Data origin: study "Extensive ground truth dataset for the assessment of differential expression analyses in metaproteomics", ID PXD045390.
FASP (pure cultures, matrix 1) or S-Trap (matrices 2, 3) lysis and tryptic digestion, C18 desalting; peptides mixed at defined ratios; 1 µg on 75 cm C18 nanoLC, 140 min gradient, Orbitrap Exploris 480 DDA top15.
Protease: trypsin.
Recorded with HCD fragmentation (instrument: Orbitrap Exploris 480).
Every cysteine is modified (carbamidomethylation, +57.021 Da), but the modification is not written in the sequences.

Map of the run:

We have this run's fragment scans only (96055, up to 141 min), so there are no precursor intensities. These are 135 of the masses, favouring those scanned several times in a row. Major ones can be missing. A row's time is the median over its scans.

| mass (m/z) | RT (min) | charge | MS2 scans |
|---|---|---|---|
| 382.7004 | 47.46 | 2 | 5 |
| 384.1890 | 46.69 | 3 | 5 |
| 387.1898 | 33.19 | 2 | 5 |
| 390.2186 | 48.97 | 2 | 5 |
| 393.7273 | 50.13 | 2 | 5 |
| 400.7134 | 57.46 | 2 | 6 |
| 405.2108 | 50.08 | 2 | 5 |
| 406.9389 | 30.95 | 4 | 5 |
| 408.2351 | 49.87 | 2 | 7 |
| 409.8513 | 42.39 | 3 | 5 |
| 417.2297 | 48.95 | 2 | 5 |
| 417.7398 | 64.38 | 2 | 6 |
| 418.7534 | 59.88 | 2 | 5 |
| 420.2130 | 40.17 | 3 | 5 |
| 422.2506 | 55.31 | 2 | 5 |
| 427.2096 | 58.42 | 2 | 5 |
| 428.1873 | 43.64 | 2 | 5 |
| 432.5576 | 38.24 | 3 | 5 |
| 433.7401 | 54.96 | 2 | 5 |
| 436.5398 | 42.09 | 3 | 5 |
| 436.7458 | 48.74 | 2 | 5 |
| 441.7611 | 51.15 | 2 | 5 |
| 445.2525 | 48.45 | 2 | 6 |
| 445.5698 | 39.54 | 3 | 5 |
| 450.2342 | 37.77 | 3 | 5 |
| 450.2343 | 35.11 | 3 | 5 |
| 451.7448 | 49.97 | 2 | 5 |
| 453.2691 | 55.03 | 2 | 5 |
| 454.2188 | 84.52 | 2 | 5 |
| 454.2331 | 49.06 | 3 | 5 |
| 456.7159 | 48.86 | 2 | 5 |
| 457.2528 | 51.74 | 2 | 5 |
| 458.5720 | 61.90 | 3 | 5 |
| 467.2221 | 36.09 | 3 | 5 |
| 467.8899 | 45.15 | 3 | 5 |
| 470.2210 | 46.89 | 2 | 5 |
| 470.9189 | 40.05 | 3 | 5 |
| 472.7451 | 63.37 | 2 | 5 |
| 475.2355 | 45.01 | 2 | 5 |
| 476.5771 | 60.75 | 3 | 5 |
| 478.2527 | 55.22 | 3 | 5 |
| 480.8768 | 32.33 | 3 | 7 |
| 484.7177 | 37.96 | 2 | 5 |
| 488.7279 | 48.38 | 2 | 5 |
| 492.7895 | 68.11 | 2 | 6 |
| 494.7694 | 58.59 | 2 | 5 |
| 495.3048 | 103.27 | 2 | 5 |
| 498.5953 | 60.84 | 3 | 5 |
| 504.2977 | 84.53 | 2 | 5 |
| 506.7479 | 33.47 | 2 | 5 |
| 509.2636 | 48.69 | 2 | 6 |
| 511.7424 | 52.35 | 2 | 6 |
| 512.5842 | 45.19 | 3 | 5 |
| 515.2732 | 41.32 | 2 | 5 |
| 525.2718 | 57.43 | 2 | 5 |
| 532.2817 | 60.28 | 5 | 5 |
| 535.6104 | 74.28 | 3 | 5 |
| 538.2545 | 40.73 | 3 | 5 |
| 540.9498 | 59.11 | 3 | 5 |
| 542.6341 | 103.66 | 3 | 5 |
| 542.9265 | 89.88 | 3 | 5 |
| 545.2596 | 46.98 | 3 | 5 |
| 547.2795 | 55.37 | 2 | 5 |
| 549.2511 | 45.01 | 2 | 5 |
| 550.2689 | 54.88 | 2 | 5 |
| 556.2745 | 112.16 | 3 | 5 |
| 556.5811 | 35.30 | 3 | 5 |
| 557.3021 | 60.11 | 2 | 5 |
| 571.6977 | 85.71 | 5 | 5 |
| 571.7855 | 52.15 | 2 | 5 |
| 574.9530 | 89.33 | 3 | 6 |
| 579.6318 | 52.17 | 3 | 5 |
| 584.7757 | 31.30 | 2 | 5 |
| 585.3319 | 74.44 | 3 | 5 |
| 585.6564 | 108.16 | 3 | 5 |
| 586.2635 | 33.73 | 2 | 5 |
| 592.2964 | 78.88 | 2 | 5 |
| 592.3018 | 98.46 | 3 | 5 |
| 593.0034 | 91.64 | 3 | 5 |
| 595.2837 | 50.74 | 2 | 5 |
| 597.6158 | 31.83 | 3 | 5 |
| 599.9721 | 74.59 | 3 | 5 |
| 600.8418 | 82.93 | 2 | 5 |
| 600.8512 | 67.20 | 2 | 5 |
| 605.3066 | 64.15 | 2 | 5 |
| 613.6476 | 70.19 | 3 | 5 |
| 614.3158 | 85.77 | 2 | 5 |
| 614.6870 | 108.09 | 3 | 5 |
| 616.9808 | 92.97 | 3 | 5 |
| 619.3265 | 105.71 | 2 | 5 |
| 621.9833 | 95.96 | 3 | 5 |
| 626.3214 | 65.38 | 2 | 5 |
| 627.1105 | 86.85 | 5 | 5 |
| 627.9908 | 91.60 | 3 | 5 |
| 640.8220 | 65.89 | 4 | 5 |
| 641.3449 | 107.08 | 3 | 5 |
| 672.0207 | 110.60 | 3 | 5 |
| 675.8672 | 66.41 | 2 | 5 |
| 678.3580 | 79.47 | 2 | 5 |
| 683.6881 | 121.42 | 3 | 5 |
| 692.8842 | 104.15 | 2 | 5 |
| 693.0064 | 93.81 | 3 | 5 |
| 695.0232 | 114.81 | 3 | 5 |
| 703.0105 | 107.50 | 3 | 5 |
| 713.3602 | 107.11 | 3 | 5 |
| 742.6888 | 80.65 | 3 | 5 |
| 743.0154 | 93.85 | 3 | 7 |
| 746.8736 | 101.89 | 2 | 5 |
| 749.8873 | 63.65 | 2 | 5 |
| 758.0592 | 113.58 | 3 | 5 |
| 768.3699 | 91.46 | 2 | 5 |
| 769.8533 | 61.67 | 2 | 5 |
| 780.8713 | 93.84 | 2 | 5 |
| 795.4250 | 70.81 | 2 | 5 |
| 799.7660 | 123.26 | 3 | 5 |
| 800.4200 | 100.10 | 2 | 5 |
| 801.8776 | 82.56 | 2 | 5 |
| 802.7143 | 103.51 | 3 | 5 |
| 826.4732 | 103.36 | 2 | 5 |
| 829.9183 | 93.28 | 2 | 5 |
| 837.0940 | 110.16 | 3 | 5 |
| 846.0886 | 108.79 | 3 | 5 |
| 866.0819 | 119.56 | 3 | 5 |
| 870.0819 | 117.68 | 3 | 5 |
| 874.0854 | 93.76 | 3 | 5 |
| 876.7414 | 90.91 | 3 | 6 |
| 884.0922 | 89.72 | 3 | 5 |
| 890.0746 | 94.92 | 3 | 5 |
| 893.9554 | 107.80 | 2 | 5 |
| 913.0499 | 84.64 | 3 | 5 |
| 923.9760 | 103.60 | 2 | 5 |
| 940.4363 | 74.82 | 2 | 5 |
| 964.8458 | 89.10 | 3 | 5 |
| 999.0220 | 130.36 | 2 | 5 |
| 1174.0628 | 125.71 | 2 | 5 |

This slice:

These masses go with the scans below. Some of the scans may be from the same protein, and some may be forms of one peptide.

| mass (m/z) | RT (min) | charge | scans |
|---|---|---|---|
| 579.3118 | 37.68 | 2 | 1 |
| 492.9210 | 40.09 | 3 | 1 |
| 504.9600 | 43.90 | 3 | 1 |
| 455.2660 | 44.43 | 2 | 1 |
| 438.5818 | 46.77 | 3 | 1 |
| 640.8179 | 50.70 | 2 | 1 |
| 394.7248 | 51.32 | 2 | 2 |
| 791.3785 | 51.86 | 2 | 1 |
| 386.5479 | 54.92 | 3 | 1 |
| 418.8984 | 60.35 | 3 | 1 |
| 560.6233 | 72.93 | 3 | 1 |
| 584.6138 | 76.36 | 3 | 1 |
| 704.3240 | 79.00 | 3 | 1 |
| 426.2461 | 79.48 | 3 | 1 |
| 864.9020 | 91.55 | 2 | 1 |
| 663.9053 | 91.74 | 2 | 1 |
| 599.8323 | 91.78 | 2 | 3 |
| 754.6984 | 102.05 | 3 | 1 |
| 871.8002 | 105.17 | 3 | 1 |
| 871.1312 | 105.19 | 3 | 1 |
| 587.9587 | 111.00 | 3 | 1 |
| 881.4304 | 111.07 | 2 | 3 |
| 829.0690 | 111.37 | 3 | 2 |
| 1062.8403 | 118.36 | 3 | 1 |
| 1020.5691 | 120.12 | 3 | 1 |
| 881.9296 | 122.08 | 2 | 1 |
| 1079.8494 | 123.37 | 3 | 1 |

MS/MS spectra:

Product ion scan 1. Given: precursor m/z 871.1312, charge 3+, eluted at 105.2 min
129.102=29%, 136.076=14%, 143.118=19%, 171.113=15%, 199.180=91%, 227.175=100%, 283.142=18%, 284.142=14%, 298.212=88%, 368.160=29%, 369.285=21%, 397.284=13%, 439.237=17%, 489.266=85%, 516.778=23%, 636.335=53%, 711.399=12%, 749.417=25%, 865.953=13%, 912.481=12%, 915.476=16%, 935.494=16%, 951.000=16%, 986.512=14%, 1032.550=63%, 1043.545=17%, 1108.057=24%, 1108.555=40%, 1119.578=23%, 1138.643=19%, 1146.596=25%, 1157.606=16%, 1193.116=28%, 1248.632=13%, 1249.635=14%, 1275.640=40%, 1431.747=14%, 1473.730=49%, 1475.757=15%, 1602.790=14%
Potential peptides:
1. LLAVENAAVKEPQESPWLFPSASK 0.99
From: Tyrosine recombinase XerD (xerD, Q1MB44, Rhizobium johnstonii)
Peak assignments: 129.102 is y1-H2O+ | 143.118 is int AV-CO | 171.113 is int AV | 199.180 is a2+ | 227.175 is b2+ | 298.212 is b3+ | 369.285 is a4+ | 397.284 is b4+ | 489.266 is y5+ | 516.778 is y9++ | 636.335 is y6+ | 711.399 is b7+ | 749.417 is y7+ | 865.953 is y15++ | 915.476 is y16++ | 935.494 is y8+ | 951.000 is y17++ | 986.512 is y18++ | 1032.550 is y9+ | 1043.545 is y19++ | 1108.057 is y20++ | 1108.555 is y20++ iso1 | 1119.578 is y10+ | 1138.643 is b11+ | 1157.606 is y21++ | 1193.116 is y22++ | 1248.632 is y11+ | 1249.635 is y23++ | 1473.730 is y13+ | 1475.757 is b14-NH3+ | 1602.790 is y14+

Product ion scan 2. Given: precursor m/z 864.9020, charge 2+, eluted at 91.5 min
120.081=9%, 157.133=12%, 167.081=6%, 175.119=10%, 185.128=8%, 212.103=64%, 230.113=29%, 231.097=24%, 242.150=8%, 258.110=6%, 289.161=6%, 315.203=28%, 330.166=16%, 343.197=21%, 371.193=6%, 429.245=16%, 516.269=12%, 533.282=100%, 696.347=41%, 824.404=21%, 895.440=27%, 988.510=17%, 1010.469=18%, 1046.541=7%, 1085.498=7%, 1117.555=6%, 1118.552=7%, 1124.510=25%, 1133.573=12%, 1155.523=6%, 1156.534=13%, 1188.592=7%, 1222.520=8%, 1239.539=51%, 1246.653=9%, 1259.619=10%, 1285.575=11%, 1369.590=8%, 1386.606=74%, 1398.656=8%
Potential peptides:
1. ASAIFDNDAQYPFNR 0.99
From: Agmatinase (speB1, Q1MIP6, Rhizobium johnstonii)
Peak assignments: 120.081 is immonium F | 157.133 is int AI-CO | 175.119 is y1+ | 185.128 is int AI | 212.103 is b3-H2O+ | 230.113 is b3+ | 289.161 is y2+ | 315.203 is a4+ | 343.197 is b4+ | 533.282 is y4+ | 696.347 is y5+ | 824.404 is y6+ | 895.440 is y7+ | 1010.469 is y8+ | 1124.510 is y9+ | 1222.520 is y10-NH3+ | 1239.539 is y10+ | 1369.590 is y11-NH3+ | 1386.606 is y11+

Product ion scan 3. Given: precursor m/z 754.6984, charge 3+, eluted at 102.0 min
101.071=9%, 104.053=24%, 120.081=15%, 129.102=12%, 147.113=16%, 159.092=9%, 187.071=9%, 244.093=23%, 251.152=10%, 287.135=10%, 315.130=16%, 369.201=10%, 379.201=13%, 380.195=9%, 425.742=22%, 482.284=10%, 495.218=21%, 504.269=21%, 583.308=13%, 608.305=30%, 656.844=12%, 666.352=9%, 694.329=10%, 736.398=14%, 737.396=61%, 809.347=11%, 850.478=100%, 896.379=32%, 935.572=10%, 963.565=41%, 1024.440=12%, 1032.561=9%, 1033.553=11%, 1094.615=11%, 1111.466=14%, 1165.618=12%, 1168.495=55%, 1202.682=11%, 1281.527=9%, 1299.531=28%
Potential peptides:
1. TDRPPVAIIMGSQSDWETMK 0.99
From: N5-carboxyaminoimidazole ribonucleotide mutase (purE, Q1MBZ8, Rhizobium johnstonii)
Peak assignments: 101.071 is immonium Q | 104.053 is immonium M | 129.102 is y1-H2O+ | 147.113 is y1+ | 159.092 is immonium W | 369.201 is b7++ | 379.201 is y3+ | 425.742 is b8++ | 482.284 is b9++ | 666.352 is b6+ | 694.329 is y5+ | 737.396 is b7+ | 809.347 is y6+ | 850.478 is b8+ | 896.379 is y7+ | 935.572 is a9+ | 963.565 is b9+ | 1024.440 is y8+ | 1094.615 is b10+ | 1111.466 is y9+ | 1168.495 is y10+ | 1281.527 is y11-H2O+ | 1299.531 is y11+

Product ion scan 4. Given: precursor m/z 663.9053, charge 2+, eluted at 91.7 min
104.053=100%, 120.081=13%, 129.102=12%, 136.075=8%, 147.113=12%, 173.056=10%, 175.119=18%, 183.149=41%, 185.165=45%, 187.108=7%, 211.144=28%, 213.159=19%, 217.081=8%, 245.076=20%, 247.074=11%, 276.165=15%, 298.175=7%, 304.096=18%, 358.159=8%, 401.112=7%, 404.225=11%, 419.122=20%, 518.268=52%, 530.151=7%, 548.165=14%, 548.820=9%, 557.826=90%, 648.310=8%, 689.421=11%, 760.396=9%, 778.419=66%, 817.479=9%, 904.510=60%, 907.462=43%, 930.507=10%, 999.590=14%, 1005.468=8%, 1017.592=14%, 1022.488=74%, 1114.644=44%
Potential peptides:
1. LVPLSQSAISALK 0.99
From: Tyrosine recombinase XerD (xerD, Q1MB44, Rhizobium johnstonii)
Peak assignments: 129.102 is y1-H2O+ | 147.113 is y1+ | 185.165 is a2+ | 213.159 is b2+ | 298.175 is int PLS | 548.820 is y11-H2O++ | 557.826 is y11++ | 689.421 is y7+ | 817.479 is y8+ | 904.510 is y9+ | 999.590 is y10-H2O+ | 1017.592 is y10+ | 1114.644 is y11+
Probably mixed in: DGMDELFNQTR (2+), giving 173.056 is b2+ | 175.119 is y1+ | 276.165 is y2+ | 304.096 is b3+ | 404.225 is y3+ | 419.122 is b4+ | 518.268 is y4+ | 548.165 is b5+ | 778.419 is y6+ | 907.462 is y7+ | 1022.488 is y8+

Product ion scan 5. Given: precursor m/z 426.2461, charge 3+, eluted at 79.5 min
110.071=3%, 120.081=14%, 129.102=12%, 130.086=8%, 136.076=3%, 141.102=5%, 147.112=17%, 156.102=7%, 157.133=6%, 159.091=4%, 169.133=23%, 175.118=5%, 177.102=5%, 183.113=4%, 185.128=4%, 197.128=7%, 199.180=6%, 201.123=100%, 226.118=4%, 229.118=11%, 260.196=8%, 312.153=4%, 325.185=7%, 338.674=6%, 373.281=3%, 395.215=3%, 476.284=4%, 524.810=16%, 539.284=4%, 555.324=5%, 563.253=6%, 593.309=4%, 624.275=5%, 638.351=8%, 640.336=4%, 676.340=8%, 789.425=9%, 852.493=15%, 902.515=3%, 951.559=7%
Potential peptides:
1. DIPVDNHLIIK 0.99
From: LacI/HTH-type transcriptional regulator (pRL90122, Q1M8T4, Rhizobium johnstonii)
Peak assignments: 110.071 is immonium H | 129.102 is y1-H2O+ | 130.086 is y1-NH3+ | 147.112 is y1+ | 169.133 is int PV-CO | 197.128 is int PV | 201.123 is a2+ | 229.118 is b2+ | 260.196 is y2+ | 312.153 is int PVD | 373.281 is y3+ | 476.284 is y8++ | 524.810 is y9++ | 563.253 is int PVDNH | 676.340 is int PVDNHL | 852.493 is y7+ | 951.559 is y8+

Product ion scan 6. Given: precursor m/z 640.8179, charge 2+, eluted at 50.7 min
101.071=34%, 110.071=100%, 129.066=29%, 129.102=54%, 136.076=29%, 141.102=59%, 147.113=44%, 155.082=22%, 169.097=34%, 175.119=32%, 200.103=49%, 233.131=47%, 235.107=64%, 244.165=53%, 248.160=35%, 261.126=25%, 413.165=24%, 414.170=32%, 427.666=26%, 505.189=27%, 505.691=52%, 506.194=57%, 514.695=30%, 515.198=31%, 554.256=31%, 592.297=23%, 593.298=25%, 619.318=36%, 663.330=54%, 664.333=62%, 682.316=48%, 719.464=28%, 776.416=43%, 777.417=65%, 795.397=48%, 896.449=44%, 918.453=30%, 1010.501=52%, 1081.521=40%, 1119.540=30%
Potential peptides:
1. GAAANTLQSYER 0.99
From: Tyrosine recombinase XerD (xerD, Q1MB44, Rhizobium johnstonii)
Peak assignments: 101.071 is a2+ | 129.066 is b2+ | 136.076 is immonium Y | 175.119 is y1+ | 200.103 is b3+ | 554.256 is y4+ | 682.316 is y5+ | 795.397 is y6+ | 896.449 is y7+ | 1081.521 is y9+

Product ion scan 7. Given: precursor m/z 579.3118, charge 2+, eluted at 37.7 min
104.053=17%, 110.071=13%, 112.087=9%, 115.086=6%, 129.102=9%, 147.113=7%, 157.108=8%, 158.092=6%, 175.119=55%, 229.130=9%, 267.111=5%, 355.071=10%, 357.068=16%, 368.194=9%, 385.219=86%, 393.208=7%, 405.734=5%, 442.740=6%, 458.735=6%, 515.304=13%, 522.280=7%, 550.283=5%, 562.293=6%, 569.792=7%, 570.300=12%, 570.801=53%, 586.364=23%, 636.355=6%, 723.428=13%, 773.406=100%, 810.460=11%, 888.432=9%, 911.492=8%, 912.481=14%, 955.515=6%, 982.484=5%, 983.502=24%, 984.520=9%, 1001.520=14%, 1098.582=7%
Potential peptides:
1. RIDHGSFVAR 0.99
From: Agmatinase (speB1, Q1MIP6, Rhizobium johnstonii)
Peak assignments: 110.071 is immonium H | 112.087 is immonium R-NH3 | 157.108 is y1-H2O+ | 158.092 is y1-NH3+ | 175.119 is y1+ | 229.130 is y2-NH3+ | 368.194 is b3-NH3+ | 385.219 is b3+ | 522.280 is b4+ | 562.293 is y5-NH3+ | 570.300 is p-H2O++ | 570.801 is p-NH3++ | 636.355 is y6+ | 773.406 is y7+ | 888.432 is y8+ | 912.481 is b8+ | 955.515 is a9+ | 983.502 is b9+ | 1001.520 is y9+

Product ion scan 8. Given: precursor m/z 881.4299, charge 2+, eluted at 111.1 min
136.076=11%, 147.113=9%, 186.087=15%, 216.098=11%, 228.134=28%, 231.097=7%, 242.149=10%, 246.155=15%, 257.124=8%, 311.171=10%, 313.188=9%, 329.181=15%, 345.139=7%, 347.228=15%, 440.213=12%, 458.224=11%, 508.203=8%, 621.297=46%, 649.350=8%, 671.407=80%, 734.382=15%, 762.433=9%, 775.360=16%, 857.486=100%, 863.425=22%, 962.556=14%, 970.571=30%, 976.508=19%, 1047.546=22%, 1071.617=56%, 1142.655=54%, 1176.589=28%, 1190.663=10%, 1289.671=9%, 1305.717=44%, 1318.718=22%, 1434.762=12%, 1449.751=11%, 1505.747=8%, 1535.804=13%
Potential peptides:
1. NAADTLEALEIPYDAR 0.90
From: N5-carboxyaminoimidazole ribonucleotide mutase (purE, Q1MBZ8, Rhizobium johnstonii)
Peak assignments: 136.076 is immonium Y | 186.087 is b2+ | 246.155 is y2+ | 257.124 is b3+ | 621.297 is y5+ | 734.382 is y6+ | 863.425 is y7+ | 976.508 is y8+ | 1047.546 is y9+ | 1176.589 is y10+ | 1289.671 is y11+ | 1505.747 is y13+
Probably mixed in: INTEYATIWPNITVK (2+), giving 147.113 is y1+ | 228.134 is b2+ | 329.181 is b3+ | 347.228 is y3+ | 458.224 is b4+ | 671.407 is y6+ | 857.486 is y7+ | 970.571 is y8+ | 1071.617 is y9+ | 1142.655 is y10+ | 1305.717 is y11+ | 1434.762 is y12+ | 1535.804 is y13+

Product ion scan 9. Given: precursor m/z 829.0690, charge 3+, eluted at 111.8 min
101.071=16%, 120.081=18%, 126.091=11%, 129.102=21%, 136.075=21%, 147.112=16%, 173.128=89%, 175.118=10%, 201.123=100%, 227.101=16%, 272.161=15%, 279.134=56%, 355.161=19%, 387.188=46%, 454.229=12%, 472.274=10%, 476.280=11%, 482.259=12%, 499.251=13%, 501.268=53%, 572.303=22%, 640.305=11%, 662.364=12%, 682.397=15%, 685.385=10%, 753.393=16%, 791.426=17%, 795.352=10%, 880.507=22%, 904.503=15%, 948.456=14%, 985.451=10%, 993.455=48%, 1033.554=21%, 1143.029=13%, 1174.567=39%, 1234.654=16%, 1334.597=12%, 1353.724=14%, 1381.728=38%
Potential peptides: unassigned

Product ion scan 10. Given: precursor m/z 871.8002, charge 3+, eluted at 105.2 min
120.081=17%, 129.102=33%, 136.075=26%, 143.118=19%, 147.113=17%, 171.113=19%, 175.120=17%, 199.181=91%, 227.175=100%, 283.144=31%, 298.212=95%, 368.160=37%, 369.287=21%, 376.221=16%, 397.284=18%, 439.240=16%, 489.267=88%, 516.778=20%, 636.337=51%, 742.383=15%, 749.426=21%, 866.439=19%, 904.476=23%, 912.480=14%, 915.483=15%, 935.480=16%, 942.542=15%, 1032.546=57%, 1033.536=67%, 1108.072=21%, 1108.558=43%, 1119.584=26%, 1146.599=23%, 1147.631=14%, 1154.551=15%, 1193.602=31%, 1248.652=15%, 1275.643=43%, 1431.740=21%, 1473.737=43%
Potential peptides:
1. LLAVENAAVKEPQESPWLFPSASK with an M+2 precursor 0.70
2. LLAVEN[+0.9840]AAVKEPQESPWLFPSASK with an M+1 precursor 0.30
From: Tyrosine recombinase XerD (xerD, Q1MB44, Rhizobium johnstonii)
Peak assignments, taking the likeliest candidate: 120.081 is immonium F | 129.102 is y1-H2O+ | 143.118 is int AV-CO | 147.113 is y1+ | 171.113 is int AV | 199.181 is a2+ | 227.175 is b2+ | 298.212 is b3+ | 369.287 is a4+ | 397.284 is b4+ | 489.267 is y5+ | 516.778 is y9++ | 636.337 is y6+ | 749.426 is y7+ | 915.483 is y16++ | 935.480 is y8+ | 1032.546 is y9+ | 1108.072 is y20++ | 1119.584 is y10+ | 1473.737 is y13+

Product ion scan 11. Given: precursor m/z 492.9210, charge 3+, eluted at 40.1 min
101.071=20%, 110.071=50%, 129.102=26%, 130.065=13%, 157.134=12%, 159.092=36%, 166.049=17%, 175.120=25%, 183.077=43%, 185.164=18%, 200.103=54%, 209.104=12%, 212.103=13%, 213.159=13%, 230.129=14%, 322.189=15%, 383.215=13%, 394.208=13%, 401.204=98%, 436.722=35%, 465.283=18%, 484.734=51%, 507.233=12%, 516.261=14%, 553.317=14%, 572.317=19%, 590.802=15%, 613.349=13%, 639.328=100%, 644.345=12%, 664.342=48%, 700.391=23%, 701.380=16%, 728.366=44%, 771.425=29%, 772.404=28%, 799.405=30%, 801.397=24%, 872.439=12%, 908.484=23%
Potential peptides:
1. AQPNSAHAFGIHAR 0.99
From: Methionine lyase (pRL110363, Q1M623, Rhizobium johnstonii)
Peak assignments: 101.071 is immonium Q | 110.071 is immonium H | 175.120 is y1+ | 183.077 is b2-NH3+ | 200.103 is b2+ | 322.189 is int IHA | 383.215 is y3+ | 507.233 is int PNSAH | 553.317 is y5+ | 590.802 is y11++ | 639.328 is y12++ | 700.391 is y6+ | 771.425 is y7+ | 908.484 is y8+

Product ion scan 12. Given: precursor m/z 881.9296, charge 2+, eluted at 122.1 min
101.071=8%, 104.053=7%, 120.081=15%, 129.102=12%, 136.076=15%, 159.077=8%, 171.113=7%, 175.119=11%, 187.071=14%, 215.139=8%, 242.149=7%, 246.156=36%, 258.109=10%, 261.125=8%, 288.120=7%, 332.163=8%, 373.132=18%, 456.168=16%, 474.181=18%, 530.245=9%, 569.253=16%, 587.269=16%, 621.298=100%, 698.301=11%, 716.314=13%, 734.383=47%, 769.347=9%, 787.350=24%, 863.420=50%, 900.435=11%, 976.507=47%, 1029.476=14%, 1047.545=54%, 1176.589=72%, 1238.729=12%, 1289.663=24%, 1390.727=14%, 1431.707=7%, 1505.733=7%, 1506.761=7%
Compared with scan 8, the neutral mass is about 1.00 Da heavier. Shared peaks include that scan's y5+, y6+, y7+, y8+, y9+, y10+, y11+ and y13+.
Potential peptides:
1. N[+0.9840]AADTLEALEIPYDAR 0.99
From: N5-carboxyaminoimidazole ribonucleotide mutase (purE, Q1MBZ8, Rhizobium johnstonii)
Peak assignments: 136.076 is immonium Y | 159.077 is a2+ | 175.119 is y1+ | 187.071 is b2+ | 215.139 is int TL | 246.156 is y2+ | 258.109 is b3+ | 261.125 is int PY | 288.120 is int ADT | 373.132 is b4+ | 456.168 is b5-H2O+ | 474.181 is b5+ | 569.253 is b6-H2O+ | 587.269 is b6+ | 621.298 is y5+ | 698.301 is b7-H2O+ | 716.314 is b7+ | 734.383 is y6+ | 769.347 is b8-H2O+ | 787.350 is b8+ | 863.420 is y7+ | 900.435 is b9+ | 976.507 is y8+ | 1029.476 is b10+ | 1047.545 is y9+ | 1176.589 is y10+ | 1289.663 is y11+ | 1390.727 is y12+ | 1505.733 is y13+

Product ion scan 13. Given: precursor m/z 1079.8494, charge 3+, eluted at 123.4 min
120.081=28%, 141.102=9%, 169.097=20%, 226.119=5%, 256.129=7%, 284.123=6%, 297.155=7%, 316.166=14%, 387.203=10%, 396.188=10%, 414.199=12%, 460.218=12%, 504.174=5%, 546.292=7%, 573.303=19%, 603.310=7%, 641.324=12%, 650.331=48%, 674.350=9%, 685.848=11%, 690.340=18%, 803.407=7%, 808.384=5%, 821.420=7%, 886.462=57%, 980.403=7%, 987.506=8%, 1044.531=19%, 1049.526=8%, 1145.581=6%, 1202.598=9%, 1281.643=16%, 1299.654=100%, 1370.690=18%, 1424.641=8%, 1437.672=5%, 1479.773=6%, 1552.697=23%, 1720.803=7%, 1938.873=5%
Potential peptides:
1. GAPAYLTFDIDCLDPAFAPGTGTPVSGGPSSAK 0.99
From: Agmatinase (speB1, Q1MIP6, Rhizobium johnstonii)
Peak assignments: 120.081 is immonium F | 141.102 is int AP-CO | 169.097 is int AP | 226.119 is b3+ | 256.129 is int PGT | 284.123 is int DPA | 297.155 is b4+ | 316.166 is int PAF | 387.203 is int PAFA | 414.199 is int PGTGT | 460.218 is b5+ | 504.174 is int DIDC | 546.292 is y6+ | 573.303 is b6+ | 603.310 is y7+ | 641.324 is y15-H2O++ | 650.331 is y15++ | 674.350 is b7+ | 685.848 is y16++ | 690.340 is y8+ | 803.407 is b8-H2O+ | 821.420 is b8+ | 886.462 is y10+ | 987.506 is y11+ | 1044.531 is y12+ | 1049.526 is b10+ | 1145.581 is y13+ | 1202.598 is y14+ | 1281.643 is y15-H2O+ | 1299.654 is y15+ | 1370.690 is y16+ | 1437.672 is b13+ | 1552.697 is b14+

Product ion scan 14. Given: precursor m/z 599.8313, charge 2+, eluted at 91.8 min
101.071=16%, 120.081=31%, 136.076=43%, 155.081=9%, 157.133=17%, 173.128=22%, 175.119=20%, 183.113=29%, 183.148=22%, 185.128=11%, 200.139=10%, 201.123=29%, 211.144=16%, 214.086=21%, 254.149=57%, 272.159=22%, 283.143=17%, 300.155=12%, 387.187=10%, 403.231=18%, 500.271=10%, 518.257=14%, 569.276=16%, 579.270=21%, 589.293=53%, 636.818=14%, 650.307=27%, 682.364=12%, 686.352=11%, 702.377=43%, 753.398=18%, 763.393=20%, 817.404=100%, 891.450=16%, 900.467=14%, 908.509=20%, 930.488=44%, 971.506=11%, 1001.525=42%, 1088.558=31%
Potential peptides:
1. [-17.0265]-QLRTKADVER 0.75
From: Small ribosomal subunit protein uS5 (rpsE, P62665, Thermus thermophilus), if the peptide is right
Peak assignments: 101.071 is immonium Q | 175.119 is y1+ | 403.231 is y3+ | 518.257 is y4+ | 589.293 is y5+

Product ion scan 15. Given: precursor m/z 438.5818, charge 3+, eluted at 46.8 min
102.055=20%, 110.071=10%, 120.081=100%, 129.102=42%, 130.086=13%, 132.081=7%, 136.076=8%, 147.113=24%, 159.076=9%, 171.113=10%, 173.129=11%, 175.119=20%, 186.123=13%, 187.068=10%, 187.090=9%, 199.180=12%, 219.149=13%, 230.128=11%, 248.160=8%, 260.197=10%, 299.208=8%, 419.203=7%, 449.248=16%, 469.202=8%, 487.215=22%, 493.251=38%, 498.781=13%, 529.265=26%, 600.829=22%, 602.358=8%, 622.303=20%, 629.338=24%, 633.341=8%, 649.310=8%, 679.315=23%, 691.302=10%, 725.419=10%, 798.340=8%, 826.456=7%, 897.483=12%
Potential peptides:
1. LGFVASHEGLKR 0.99
From: Transcriptional regulator/acetyltransferase (RL0130, Q1MN34, Rhizobium johnstonii)
Peak assignments: 102.055 is immonium E | 110.071 is immonium H | 120.081 is immonium F | 171.113 is b2+ | 175.119 is y1+ | 299.208 is int GLK | 449.248 is y8++ | 498.781 is y9++ | 600.829 is y11++ | 602.358 is y5+ | 826.456 is y7+ | 897.483 is y8+
Probably mixed in: KGDEGFGEGNFR (3+), giving 186.123 is b2+ | 487.215 is b5+ | 493.251 is y4+ | 679.315 is y6+ | 691.302 is b7+

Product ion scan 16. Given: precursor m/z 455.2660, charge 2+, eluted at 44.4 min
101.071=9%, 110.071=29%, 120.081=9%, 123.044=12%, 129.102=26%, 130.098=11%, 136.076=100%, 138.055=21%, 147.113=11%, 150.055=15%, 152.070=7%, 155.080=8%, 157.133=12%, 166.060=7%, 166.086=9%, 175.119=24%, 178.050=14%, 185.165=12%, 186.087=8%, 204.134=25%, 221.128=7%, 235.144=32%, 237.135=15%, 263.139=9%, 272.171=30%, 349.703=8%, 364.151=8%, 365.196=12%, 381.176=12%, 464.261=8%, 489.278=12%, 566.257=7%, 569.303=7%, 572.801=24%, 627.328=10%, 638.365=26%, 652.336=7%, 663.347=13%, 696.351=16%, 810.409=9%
Potential peptides: not identified

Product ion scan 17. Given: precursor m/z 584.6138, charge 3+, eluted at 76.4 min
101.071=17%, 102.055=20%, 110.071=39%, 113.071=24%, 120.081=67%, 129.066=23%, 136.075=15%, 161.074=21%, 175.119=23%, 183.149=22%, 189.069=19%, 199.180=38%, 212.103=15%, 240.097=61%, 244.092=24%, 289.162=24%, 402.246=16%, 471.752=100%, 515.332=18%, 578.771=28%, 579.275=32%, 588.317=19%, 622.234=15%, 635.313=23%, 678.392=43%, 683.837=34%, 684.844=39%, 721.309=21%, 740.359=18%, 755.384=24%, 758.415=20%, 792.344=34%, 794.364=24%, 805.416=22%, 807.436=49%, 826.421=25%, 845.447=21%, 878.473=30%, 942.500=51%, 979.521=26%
Potential peptides: unassigned
Part of the spectrum fits: GMTAEYLLNR (2+), giving 175.119 is y1+ | 189.069 is b2+ | 289.162 is y2+ | 402.246 is y3+ | 515.332 is y4+ | 678.392 is y5+ | 807.436 is y6+ | 878.473 is y7+ | 979.521 is y8+

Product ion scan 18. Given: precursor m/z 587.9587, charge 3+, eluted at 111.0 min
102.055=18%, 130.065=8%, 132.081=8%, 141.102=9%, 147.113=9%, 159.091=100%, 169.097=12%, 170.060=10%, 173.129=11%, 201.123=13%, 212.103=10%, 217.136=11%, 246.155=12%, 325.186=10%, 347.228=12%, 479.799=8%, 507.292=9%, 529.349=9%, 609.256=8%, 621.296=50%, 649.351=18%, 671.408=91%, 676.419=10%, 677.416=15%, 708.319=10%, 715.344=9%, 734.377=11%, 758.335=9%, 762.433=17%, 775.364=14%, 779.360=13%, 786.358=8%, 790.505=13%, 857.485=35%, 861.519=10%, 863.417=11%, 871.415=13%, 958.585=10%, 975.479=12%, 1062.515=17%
Same neutral mass as scan 8, in a different charge state and at about the same time. Recurring here: scan 8's y2+, y5+, y6+ and y7+.
Potential peptides:
1. NAADTLEALEIPYDAR 0.90
From: N5-carboxyaminoimidazole ribonucleotide mutase (purE, Q1MBZ8, Rhizobium johnstonii)
Peak assignments: 102.055 is immonium E | 246.155 is y2+ | 621.296 is y5+ | 734.377 is y6+ | 786.358 is b8+ | 863.417 is y7+

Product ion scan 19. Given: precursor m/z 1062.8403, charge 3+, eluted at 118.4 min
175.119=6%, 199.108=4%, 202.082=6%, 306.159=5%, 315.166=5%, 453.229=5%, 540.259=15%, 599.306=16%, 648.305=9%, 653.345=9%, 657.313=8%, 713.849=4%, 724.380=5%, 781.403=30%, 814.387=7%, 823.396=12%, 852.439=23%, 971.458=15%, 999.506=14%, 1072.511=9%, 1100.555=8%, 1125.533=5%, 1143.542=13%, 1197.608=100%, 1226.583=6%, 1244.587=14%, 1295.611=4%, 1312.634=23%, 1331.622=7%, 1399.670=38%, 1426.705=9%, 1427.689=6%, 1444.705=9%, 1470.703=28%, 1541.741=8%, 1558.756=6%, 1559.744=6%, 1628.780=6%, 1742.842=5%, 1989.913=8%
Potential peptides:
1. ANTTIDHAFTATSLNSAASDPTFAGALSFMR 0.99
From: Agmatinase (speB1, Q1MIP6, Rhizobium johnstonii)
Peak assignments: 175.119 is y1+ | 199.108 is int PT | 202.082 is int NS | 306.159 is y2+ | 315.166 is int SLN | 453.229 is y3+ | 540.259 is y4+ | 599.306 is y11++ | 648.305 is y12-NH3++ | 653.345 is y5+ | 657.313 is b13-H2O++ | 713.849 is b14-H2O++ | 724.380 is y6+ | 781.403 is y7+ | 814.387 is b16-H2O++ | 823.396 is b16++ | 852.439 is y8+ | 971.458 is b9+ | 999.506 is y9+ | 1072.511 is b10+ | 1100.555 is y10+ | 1125.533 is b11-H2O+ | 1143.542 is b11+ | 1197.608 is y11+ | 1226.583 is b12-H2O+ | 1244.587 is b12+ | 1295.611 is y12-NH3+ | 1312.634 is y12+ | 1331.622 is b13+ | 1399.670 is y13+ | 1426.705 is b14-H2O+ | 1427.689 is b14-NH3+ | 1444.705 is b14+ | 1470.703 is y14+ | 1541.741 is y15+ | 1558.756 is b15+ | 1628.780 is y16+ | 1989.913 is b20+

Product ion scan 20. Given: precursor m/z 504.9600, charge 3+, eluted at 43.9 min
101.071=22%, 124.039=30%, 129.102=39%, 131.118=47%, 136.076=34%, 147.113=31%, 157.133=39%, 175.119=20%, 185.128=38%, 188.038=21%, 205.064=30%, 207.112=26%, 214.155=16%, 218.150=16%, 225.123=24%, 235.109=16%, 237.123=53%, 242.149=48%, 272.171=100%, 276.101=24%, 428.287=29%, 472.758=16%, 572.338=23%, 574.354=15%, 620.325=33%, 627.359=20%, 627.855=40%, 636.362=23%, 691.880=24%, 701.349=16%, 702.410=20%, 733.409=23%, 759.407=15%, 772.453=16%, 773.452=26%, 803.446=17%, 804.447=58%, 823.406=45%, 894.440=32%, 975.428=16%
Potential peptides:
1. LQQLVQTHHPLAK 0.99
From: Tyrosine recombinase XerD (xerD, Q1MB44, Rhizobium johnstonii)
Peak assignments: 101.071 is immonium Q | 129.102 is y1-H2O+ | 147.113 is y1+ | 214.155 is a2+ | 218.150 is y2+ | 225.123 is b2-NH3+ | 242.149 is b2+ | 428.287 is y4+ | 572.338 is y10++ | 627.359 is y11-H2O++ | 627.855 is y11-NH3++ | 636.362 is y11++ | 691.880 is y12-NH3++ | 702.410 is y6+ | 803.446 is y7+

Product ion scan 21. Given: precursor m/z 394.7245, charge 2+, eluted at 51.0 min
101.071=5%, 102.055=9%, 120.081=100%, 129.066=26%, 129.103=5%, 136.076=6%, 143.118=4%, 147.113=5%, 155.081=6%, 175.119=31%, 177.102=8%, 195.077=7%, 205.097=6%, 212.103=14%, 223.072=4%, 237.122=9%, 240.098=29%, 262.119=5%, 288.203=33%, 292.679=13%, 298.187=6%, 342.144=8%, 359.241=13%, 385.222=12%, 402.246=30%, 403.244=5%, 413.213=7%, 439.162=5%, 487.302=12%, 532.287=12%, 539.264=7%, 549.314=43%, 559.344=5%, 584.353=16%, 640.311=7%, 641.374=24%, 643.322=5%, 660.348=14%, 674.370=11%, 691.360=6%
Potential peptides:
1. FGPQAIR 0.98
From: Agmatinase (speB1, Q1MIP6, Rhizobium johnstonii)
Peak assignments: 101.071 is immonium Q | 120.081 is immonium F | 155.081 is int GP | 175.119 is y1+ | 177.102 is a2+ | 205.097 is b2+ | 288.203 is y2+ | 292.679 is y5++ | 359.241 is y3+ | 487.302 is y4+ | 584.353 is y5+ | 641.374 is y6+

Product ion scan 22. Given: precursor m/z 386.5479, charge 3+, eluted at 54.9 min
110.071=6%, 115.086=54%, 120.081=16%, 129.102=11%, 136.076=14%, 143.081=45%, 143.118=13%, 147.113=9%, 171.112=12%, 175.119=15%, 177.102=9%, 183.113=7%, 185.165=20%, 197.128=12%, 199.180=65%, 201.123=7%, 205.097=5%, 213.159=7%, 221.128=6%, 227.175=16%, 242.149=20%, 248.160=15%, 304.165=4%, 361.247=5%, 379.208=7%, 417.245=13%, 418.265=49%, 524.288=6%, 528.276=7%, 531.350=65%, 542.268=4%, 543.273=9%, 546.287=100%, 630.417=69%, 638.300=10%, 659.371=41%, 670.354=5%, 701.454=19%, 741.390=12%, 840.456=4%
Against scan 15, this peptide measures about 156.10 Da lighter. Recurring here: that scan's b2+. Shifted by that mass: scan 15's y7+ to 670.354 (y6+ here), y8+ to 741.390 (y7+ here).
Potential peptides:
1. LGFVASHEGLK 0.90
From: Transcriptional regulator/acetyltransferase (RL0130, Q1MN34, Rhizobium johnstonii)
Peak assignments: 110.071 is immonium H | 120.081 is immonium F | 129.102 is y1-H2O+ | 143.118 is a2+ | 147.113 is y1+ | 171.112 is b2+ | 417.245 is b4+ | 670.354 is y6+ | 741.390 is y7+ | 840.456 is y8+

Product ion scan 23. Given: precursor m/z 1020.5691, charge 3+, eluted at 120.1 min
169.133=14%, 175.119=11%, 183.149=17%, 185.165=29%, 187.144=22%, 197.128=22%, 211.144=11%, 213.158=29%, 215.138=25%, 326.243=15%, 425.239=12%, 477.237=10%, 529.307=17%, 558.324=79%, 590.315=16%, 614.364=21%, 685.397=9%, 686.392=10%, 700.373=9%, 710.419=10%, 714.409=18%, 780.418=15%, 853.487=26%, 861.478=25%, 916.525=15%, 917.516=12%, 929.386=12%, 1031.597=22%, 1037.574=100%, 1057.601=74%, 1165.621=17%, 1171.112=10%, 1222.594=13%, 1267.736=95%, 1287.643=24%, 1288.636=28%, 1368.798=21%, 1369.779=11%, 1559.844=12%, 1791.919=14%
Potential peptides:
1. VIIAGAGGAAHLPGMTAAMTPLPVFGVPVQSK with an M+1 precursor 0.90
From: N5-carboxyaminoimidazole ribonucleotide mutase (purE, Q1MBZ8, Rhizobium johnstonii)
Peak assignments: 169.133 is int PV-CO | 183.149 is int LP-CO | 185.165 is a2+ | 197.128 is int PV | 211.144 is int LP | 213.158 is b2+ | 326.243 is b3+ | 529.307 is y10++ | 558.324 is y5+ | 700.373 is b16-H2O++ | 710.419 is b9+ | 714.409 is y7+ | 780.418 is b18++ | 861.478 is y8+ | 1031.597 is b12+ | 1057.601 is y10+ | 1267.736 is y12+ | 1368.798 is y13+ | 1559.844 is b18+ | 1791.919 is b20+

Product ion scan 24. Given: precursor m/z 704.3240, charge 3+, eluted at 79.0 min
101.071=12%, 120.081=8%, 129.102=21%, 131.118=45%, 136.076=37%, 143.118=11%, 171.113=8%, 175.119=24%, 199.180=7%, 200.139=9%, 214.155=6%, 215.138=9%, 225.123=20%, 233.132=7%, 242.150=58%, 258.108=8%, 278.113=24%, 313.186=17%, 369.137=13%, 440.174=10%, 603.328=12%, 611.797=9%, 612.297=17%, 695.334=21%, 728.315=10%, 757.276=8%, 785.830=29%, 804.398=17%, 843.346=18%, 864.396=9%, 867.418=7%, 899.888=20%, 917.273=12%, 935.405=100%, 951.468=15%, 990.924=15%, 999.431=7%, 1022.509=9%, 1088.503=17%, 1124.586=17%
Potential peptides:
1. LQALDDRPTAICCFCDR 0.99
From: LacI/HTH-type transcriptional regulator (pRL90122, Q1M8T4, Rhizobium johnstonii)
Peak assignments: 101.071 is immonium Q | 120.081 is immonium F | 175.119 is y1+ | 214.155 is a2+ | 225.123 is b2-NH3+ | 242.150 is b2+ | 313.186 is b3+ | 728.315 is y11++ | 757.276 is y5+ | 785.830 is y12++ | 843.346 is y13++ | 899.888 is y14++ | 935.405 is y15++ | 990.924 is y16-NH3++ | 999.431 is y16++

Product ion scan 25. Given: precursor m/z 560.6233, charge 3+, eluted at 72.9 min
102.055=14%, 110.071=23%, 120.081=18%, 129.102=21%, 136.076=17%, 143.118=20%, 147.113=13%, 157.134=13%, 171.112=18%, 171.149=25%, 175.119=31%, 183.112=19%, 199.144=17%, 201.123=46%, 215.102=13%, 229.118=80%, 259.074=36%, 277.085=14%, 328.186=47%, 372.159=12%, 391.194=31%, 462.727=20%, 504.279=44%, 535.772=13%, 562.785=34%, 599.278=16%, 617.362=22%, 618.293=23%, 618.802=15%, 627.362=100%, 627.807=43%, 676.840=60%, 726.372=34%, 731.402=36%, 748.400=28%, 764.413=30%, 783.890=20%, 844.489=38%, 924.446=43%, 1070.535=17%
Potential peptides:
1. LDVVETVCHPGLANR 0.99
From: Methionine lyase (pRL110363, Q1M623, Rhizobium johnstonii)
Peak assignments: 102.055 is immonium E | 110.071 is immonium H | 143.118 is int GL-CO | 171.112 is int GL | 171.149 is int VV-CO | 175.119 is y1+ | 199.144 is int VV | 201.123 is a2+ | 215.102 is int DV | 229.118 is b2+ | 328.186 is b3+ | 462.727 is y8++ | 562.785 is y10++ | 627.362 is y6+ | 676.840 is y12++ | 726.372 is y13++ | 764.413 is y7+ | 783.890 is y14++ | 924.446 is y8+
Probably mixed in: EM[+15.9949]LNILSER (2+), giving 277.085 is b2+ | 391.194 is y3+ | 504.279 is y4+ | 617.362 is y5+ | 731.402 is y6+ | 844.489 is y7+

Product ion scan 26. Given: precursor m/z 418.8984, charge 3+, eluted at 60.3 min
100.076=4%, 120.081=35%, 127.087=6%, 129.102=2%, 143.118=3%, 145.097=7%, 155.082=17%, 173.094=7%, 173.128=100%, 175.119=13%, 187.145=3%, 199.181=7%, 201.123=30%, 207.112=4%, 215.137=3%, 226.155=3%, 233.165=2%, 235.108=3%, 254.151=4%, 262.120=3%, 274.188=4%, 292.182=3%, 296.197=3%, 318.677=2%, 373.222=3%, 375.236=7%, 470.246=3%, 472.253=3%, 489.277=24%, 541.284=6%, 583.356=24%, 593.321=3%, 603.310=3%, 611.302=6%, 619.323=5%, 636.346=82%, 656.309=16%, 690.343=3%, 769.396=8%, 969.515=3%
Potential peptides:
1. ATLSLIDAGHTR 0.99
From: LacI/HTH-type transcriptional regulator (pRL90122, Q1M8T4, Rhizobium johnstonii)
Peak assignments: 145.097 is a2+ | 155.082 is b2-H2O+ | 173.094 is b2+ | 175.119 is y1+ | 207.112 is y3++ | 470.246 is y4+ | 541.284 is y5+ | 656.309 is y6+ | 769.396 is y7+ | 969.515 is y9+

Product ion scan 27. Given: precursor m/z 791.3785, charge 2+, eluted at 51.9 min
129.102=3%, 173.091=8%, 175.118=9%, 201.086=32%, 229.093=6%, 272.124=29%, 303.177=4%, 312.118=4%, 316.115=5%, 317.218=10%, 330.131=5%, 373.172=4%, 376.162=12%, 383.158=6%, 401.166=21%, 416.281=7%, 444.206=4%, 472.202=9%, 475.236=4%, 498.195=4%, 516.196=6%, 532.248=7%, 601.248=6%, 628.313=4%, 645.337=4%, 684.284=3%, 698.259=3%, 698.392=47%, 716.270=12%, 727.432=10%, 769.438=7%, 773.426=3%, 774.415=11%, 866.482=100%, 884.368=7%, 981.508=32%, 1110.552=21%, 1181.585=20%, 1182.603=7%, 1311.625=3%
Potential peptides:
1. AEAEAEDPAPGQLQR 0.99
From: Tyrosine recombinase XerD (xerD, Q1MB44, Rhizobium johnstonii)
Peak assignments: 173.091 is a2+ | 175.118 is y1+ | 201.086 is b2+ | 272.124 is b3+ | 303.177 is y2+ | 312.118 is int EAE-H2O | 316.115 is int AED | 330.131 is int EAE | 373.172 is a4+ | 383.158 is b4-H2O+ | 401.166 is b4+ | 444.206 is a5+ | 472.202 is b5+ | 601.248 is b6+ | 698.259 is b7-H2O+ | 698.392 is y6+ | 716.270 is b7+ | 866.482 is y8+ | 884.368 is b9+ | 981.508 is y9+ | 1110.552 is y10+ | 1181.585 is y11+

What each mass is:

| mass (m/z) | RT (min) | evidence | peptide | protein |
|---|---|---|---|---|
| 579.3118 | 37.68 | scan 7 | RIDHGSFVAR | speB1 |
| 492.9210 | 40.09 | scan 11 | AQPNSAHAFGIHAR | Methionine lyase (Q1M623) |
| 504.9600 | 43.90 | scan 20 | LQQLVQTHHPLAK | xerD |
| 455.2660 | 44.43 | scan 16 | unknown | - |
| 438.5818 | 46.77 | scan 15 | LGFVASHEGLKR | Transcriptional regulator/acetyltransferase (Q1MN34) |
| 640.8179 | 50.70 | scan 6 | GAAANTLQSYER | xerD |
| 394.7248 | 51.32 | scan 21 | FGPQAIR | speB1 |
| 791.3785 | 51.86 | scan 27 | AEAEAEDPAPGQLQR | xerD |
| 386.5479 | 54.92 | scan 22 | LGFVASHEGLK | Transcriptional regulator/acetyltransferase (Q1MN34) |
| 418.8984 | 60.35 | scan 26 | ATLSLIDAGHTR | LacI/HTH-type transcriptional regulator (Q1M8T4) |
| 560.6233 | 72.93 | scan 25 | LDVVETVCHPGLANR | Methionine lyase (Q1M623) |
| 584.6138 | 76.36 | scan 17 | unknown | - |
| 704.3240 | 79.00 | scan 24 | LQALDDRPTAICCFCDR | LacI/HTH-type transcriptional regulator (Q1M8T4) |
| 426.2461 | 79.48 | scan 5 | DIPVDNHLIIK | LacI/HTH-type transcriptional regulator (Q1M8T4) |
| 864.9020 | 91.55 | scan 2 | ASAIFDNDAQYPFNR | speB1 |
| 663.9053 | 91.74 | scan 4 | LVPLSQSAISALK | xerD |
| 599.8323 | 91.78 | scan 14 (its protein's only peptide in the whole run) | [-17.0265]-QLRTKADVER (uncertain) | rpsE, if the peptide is right (rests on one peptide) |
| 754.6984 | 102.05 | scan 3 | TDRPPVAIIMGSQSDWETMK | purE |
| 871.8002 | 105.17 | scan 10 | LLAVENAAVKEPQESPWLFPSASK with an M+2 precursor (uncertain) | xerD |
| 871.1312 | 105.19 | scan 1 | LLAVENAAVKEPQESPWLFPSASK | xerD |
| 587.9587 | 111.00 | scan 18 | NAADTLEALEIPYDAR | purE |
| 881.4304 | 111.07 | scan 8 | NAADTLEALEIPYDAR | purE |
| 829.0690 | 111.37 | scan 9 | unknown | - |
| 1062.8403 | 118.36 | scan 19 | ANTTIDHAFTATSLNSAASDPTFAGALSFMR | speB1 |
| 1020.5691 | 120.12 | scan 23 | VIIAGAGGAAHLPGMTAAMTPLPVFGVPVQSK with an M+1 precursor | purE |
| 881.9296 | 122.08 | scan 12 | N[+0.9840]AADTLEALEIPYDAR | purE |
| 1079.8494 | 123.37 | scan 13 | GAPAYLTFDIDCLDPAFAPGTGTPVSGGPSSAK | speB1 |

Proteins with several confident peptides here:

- Scans 1, 4, 6, 10, 20 and 27: 5 peptides of Tyrosine recombinase XerD (xerD, Q1MB44, Rhizobium johnstonii). These scans cover residues 21-32, 126-140, 186-198, 203-226 and 299-311 of its 317 residues.
- Scans 2, 7, 13, 19 and 21: 5 peptides of Agmatinase (speB1, Q1MIP6, Rhizobium johnstonii). These scans cover residues 12-42, 73-79, 81-95, 179-188 and 241-273 of its 330 residues.
- Scans 3, 8, 12, 18 and 23: 3 peptides of N5-carboxyaminoimidazole ribonucleotide mutase (purE, Q1MBZ8, Rhizobium johnstonii). These scans cover residues 2-37 and 62-93 of its 164 residues.
- Scans 5, 24 and 26: 3 peptides of LacI/HTH-type transcriptional regulator (pRL90122, Q1M8T4, Rhizobium johnstonii). These scans cover residues 173-184, 212-222 and 237-253 of its 343 residues.
- Scans 11 and 25: 2 peptides of Methionine lyase (pRL110363, Q1M623, Rhizobium johnstonii). These scans cover residues 279-293 and 349-362 of its 390 residues.
- Scans 15 and 22: 2 peptides of Transcriptional regulator/acetyltransferase (RL0130, Q1MN34, Rhizobium johnstonii). These scans cover residues 147-158 of its 160 residues.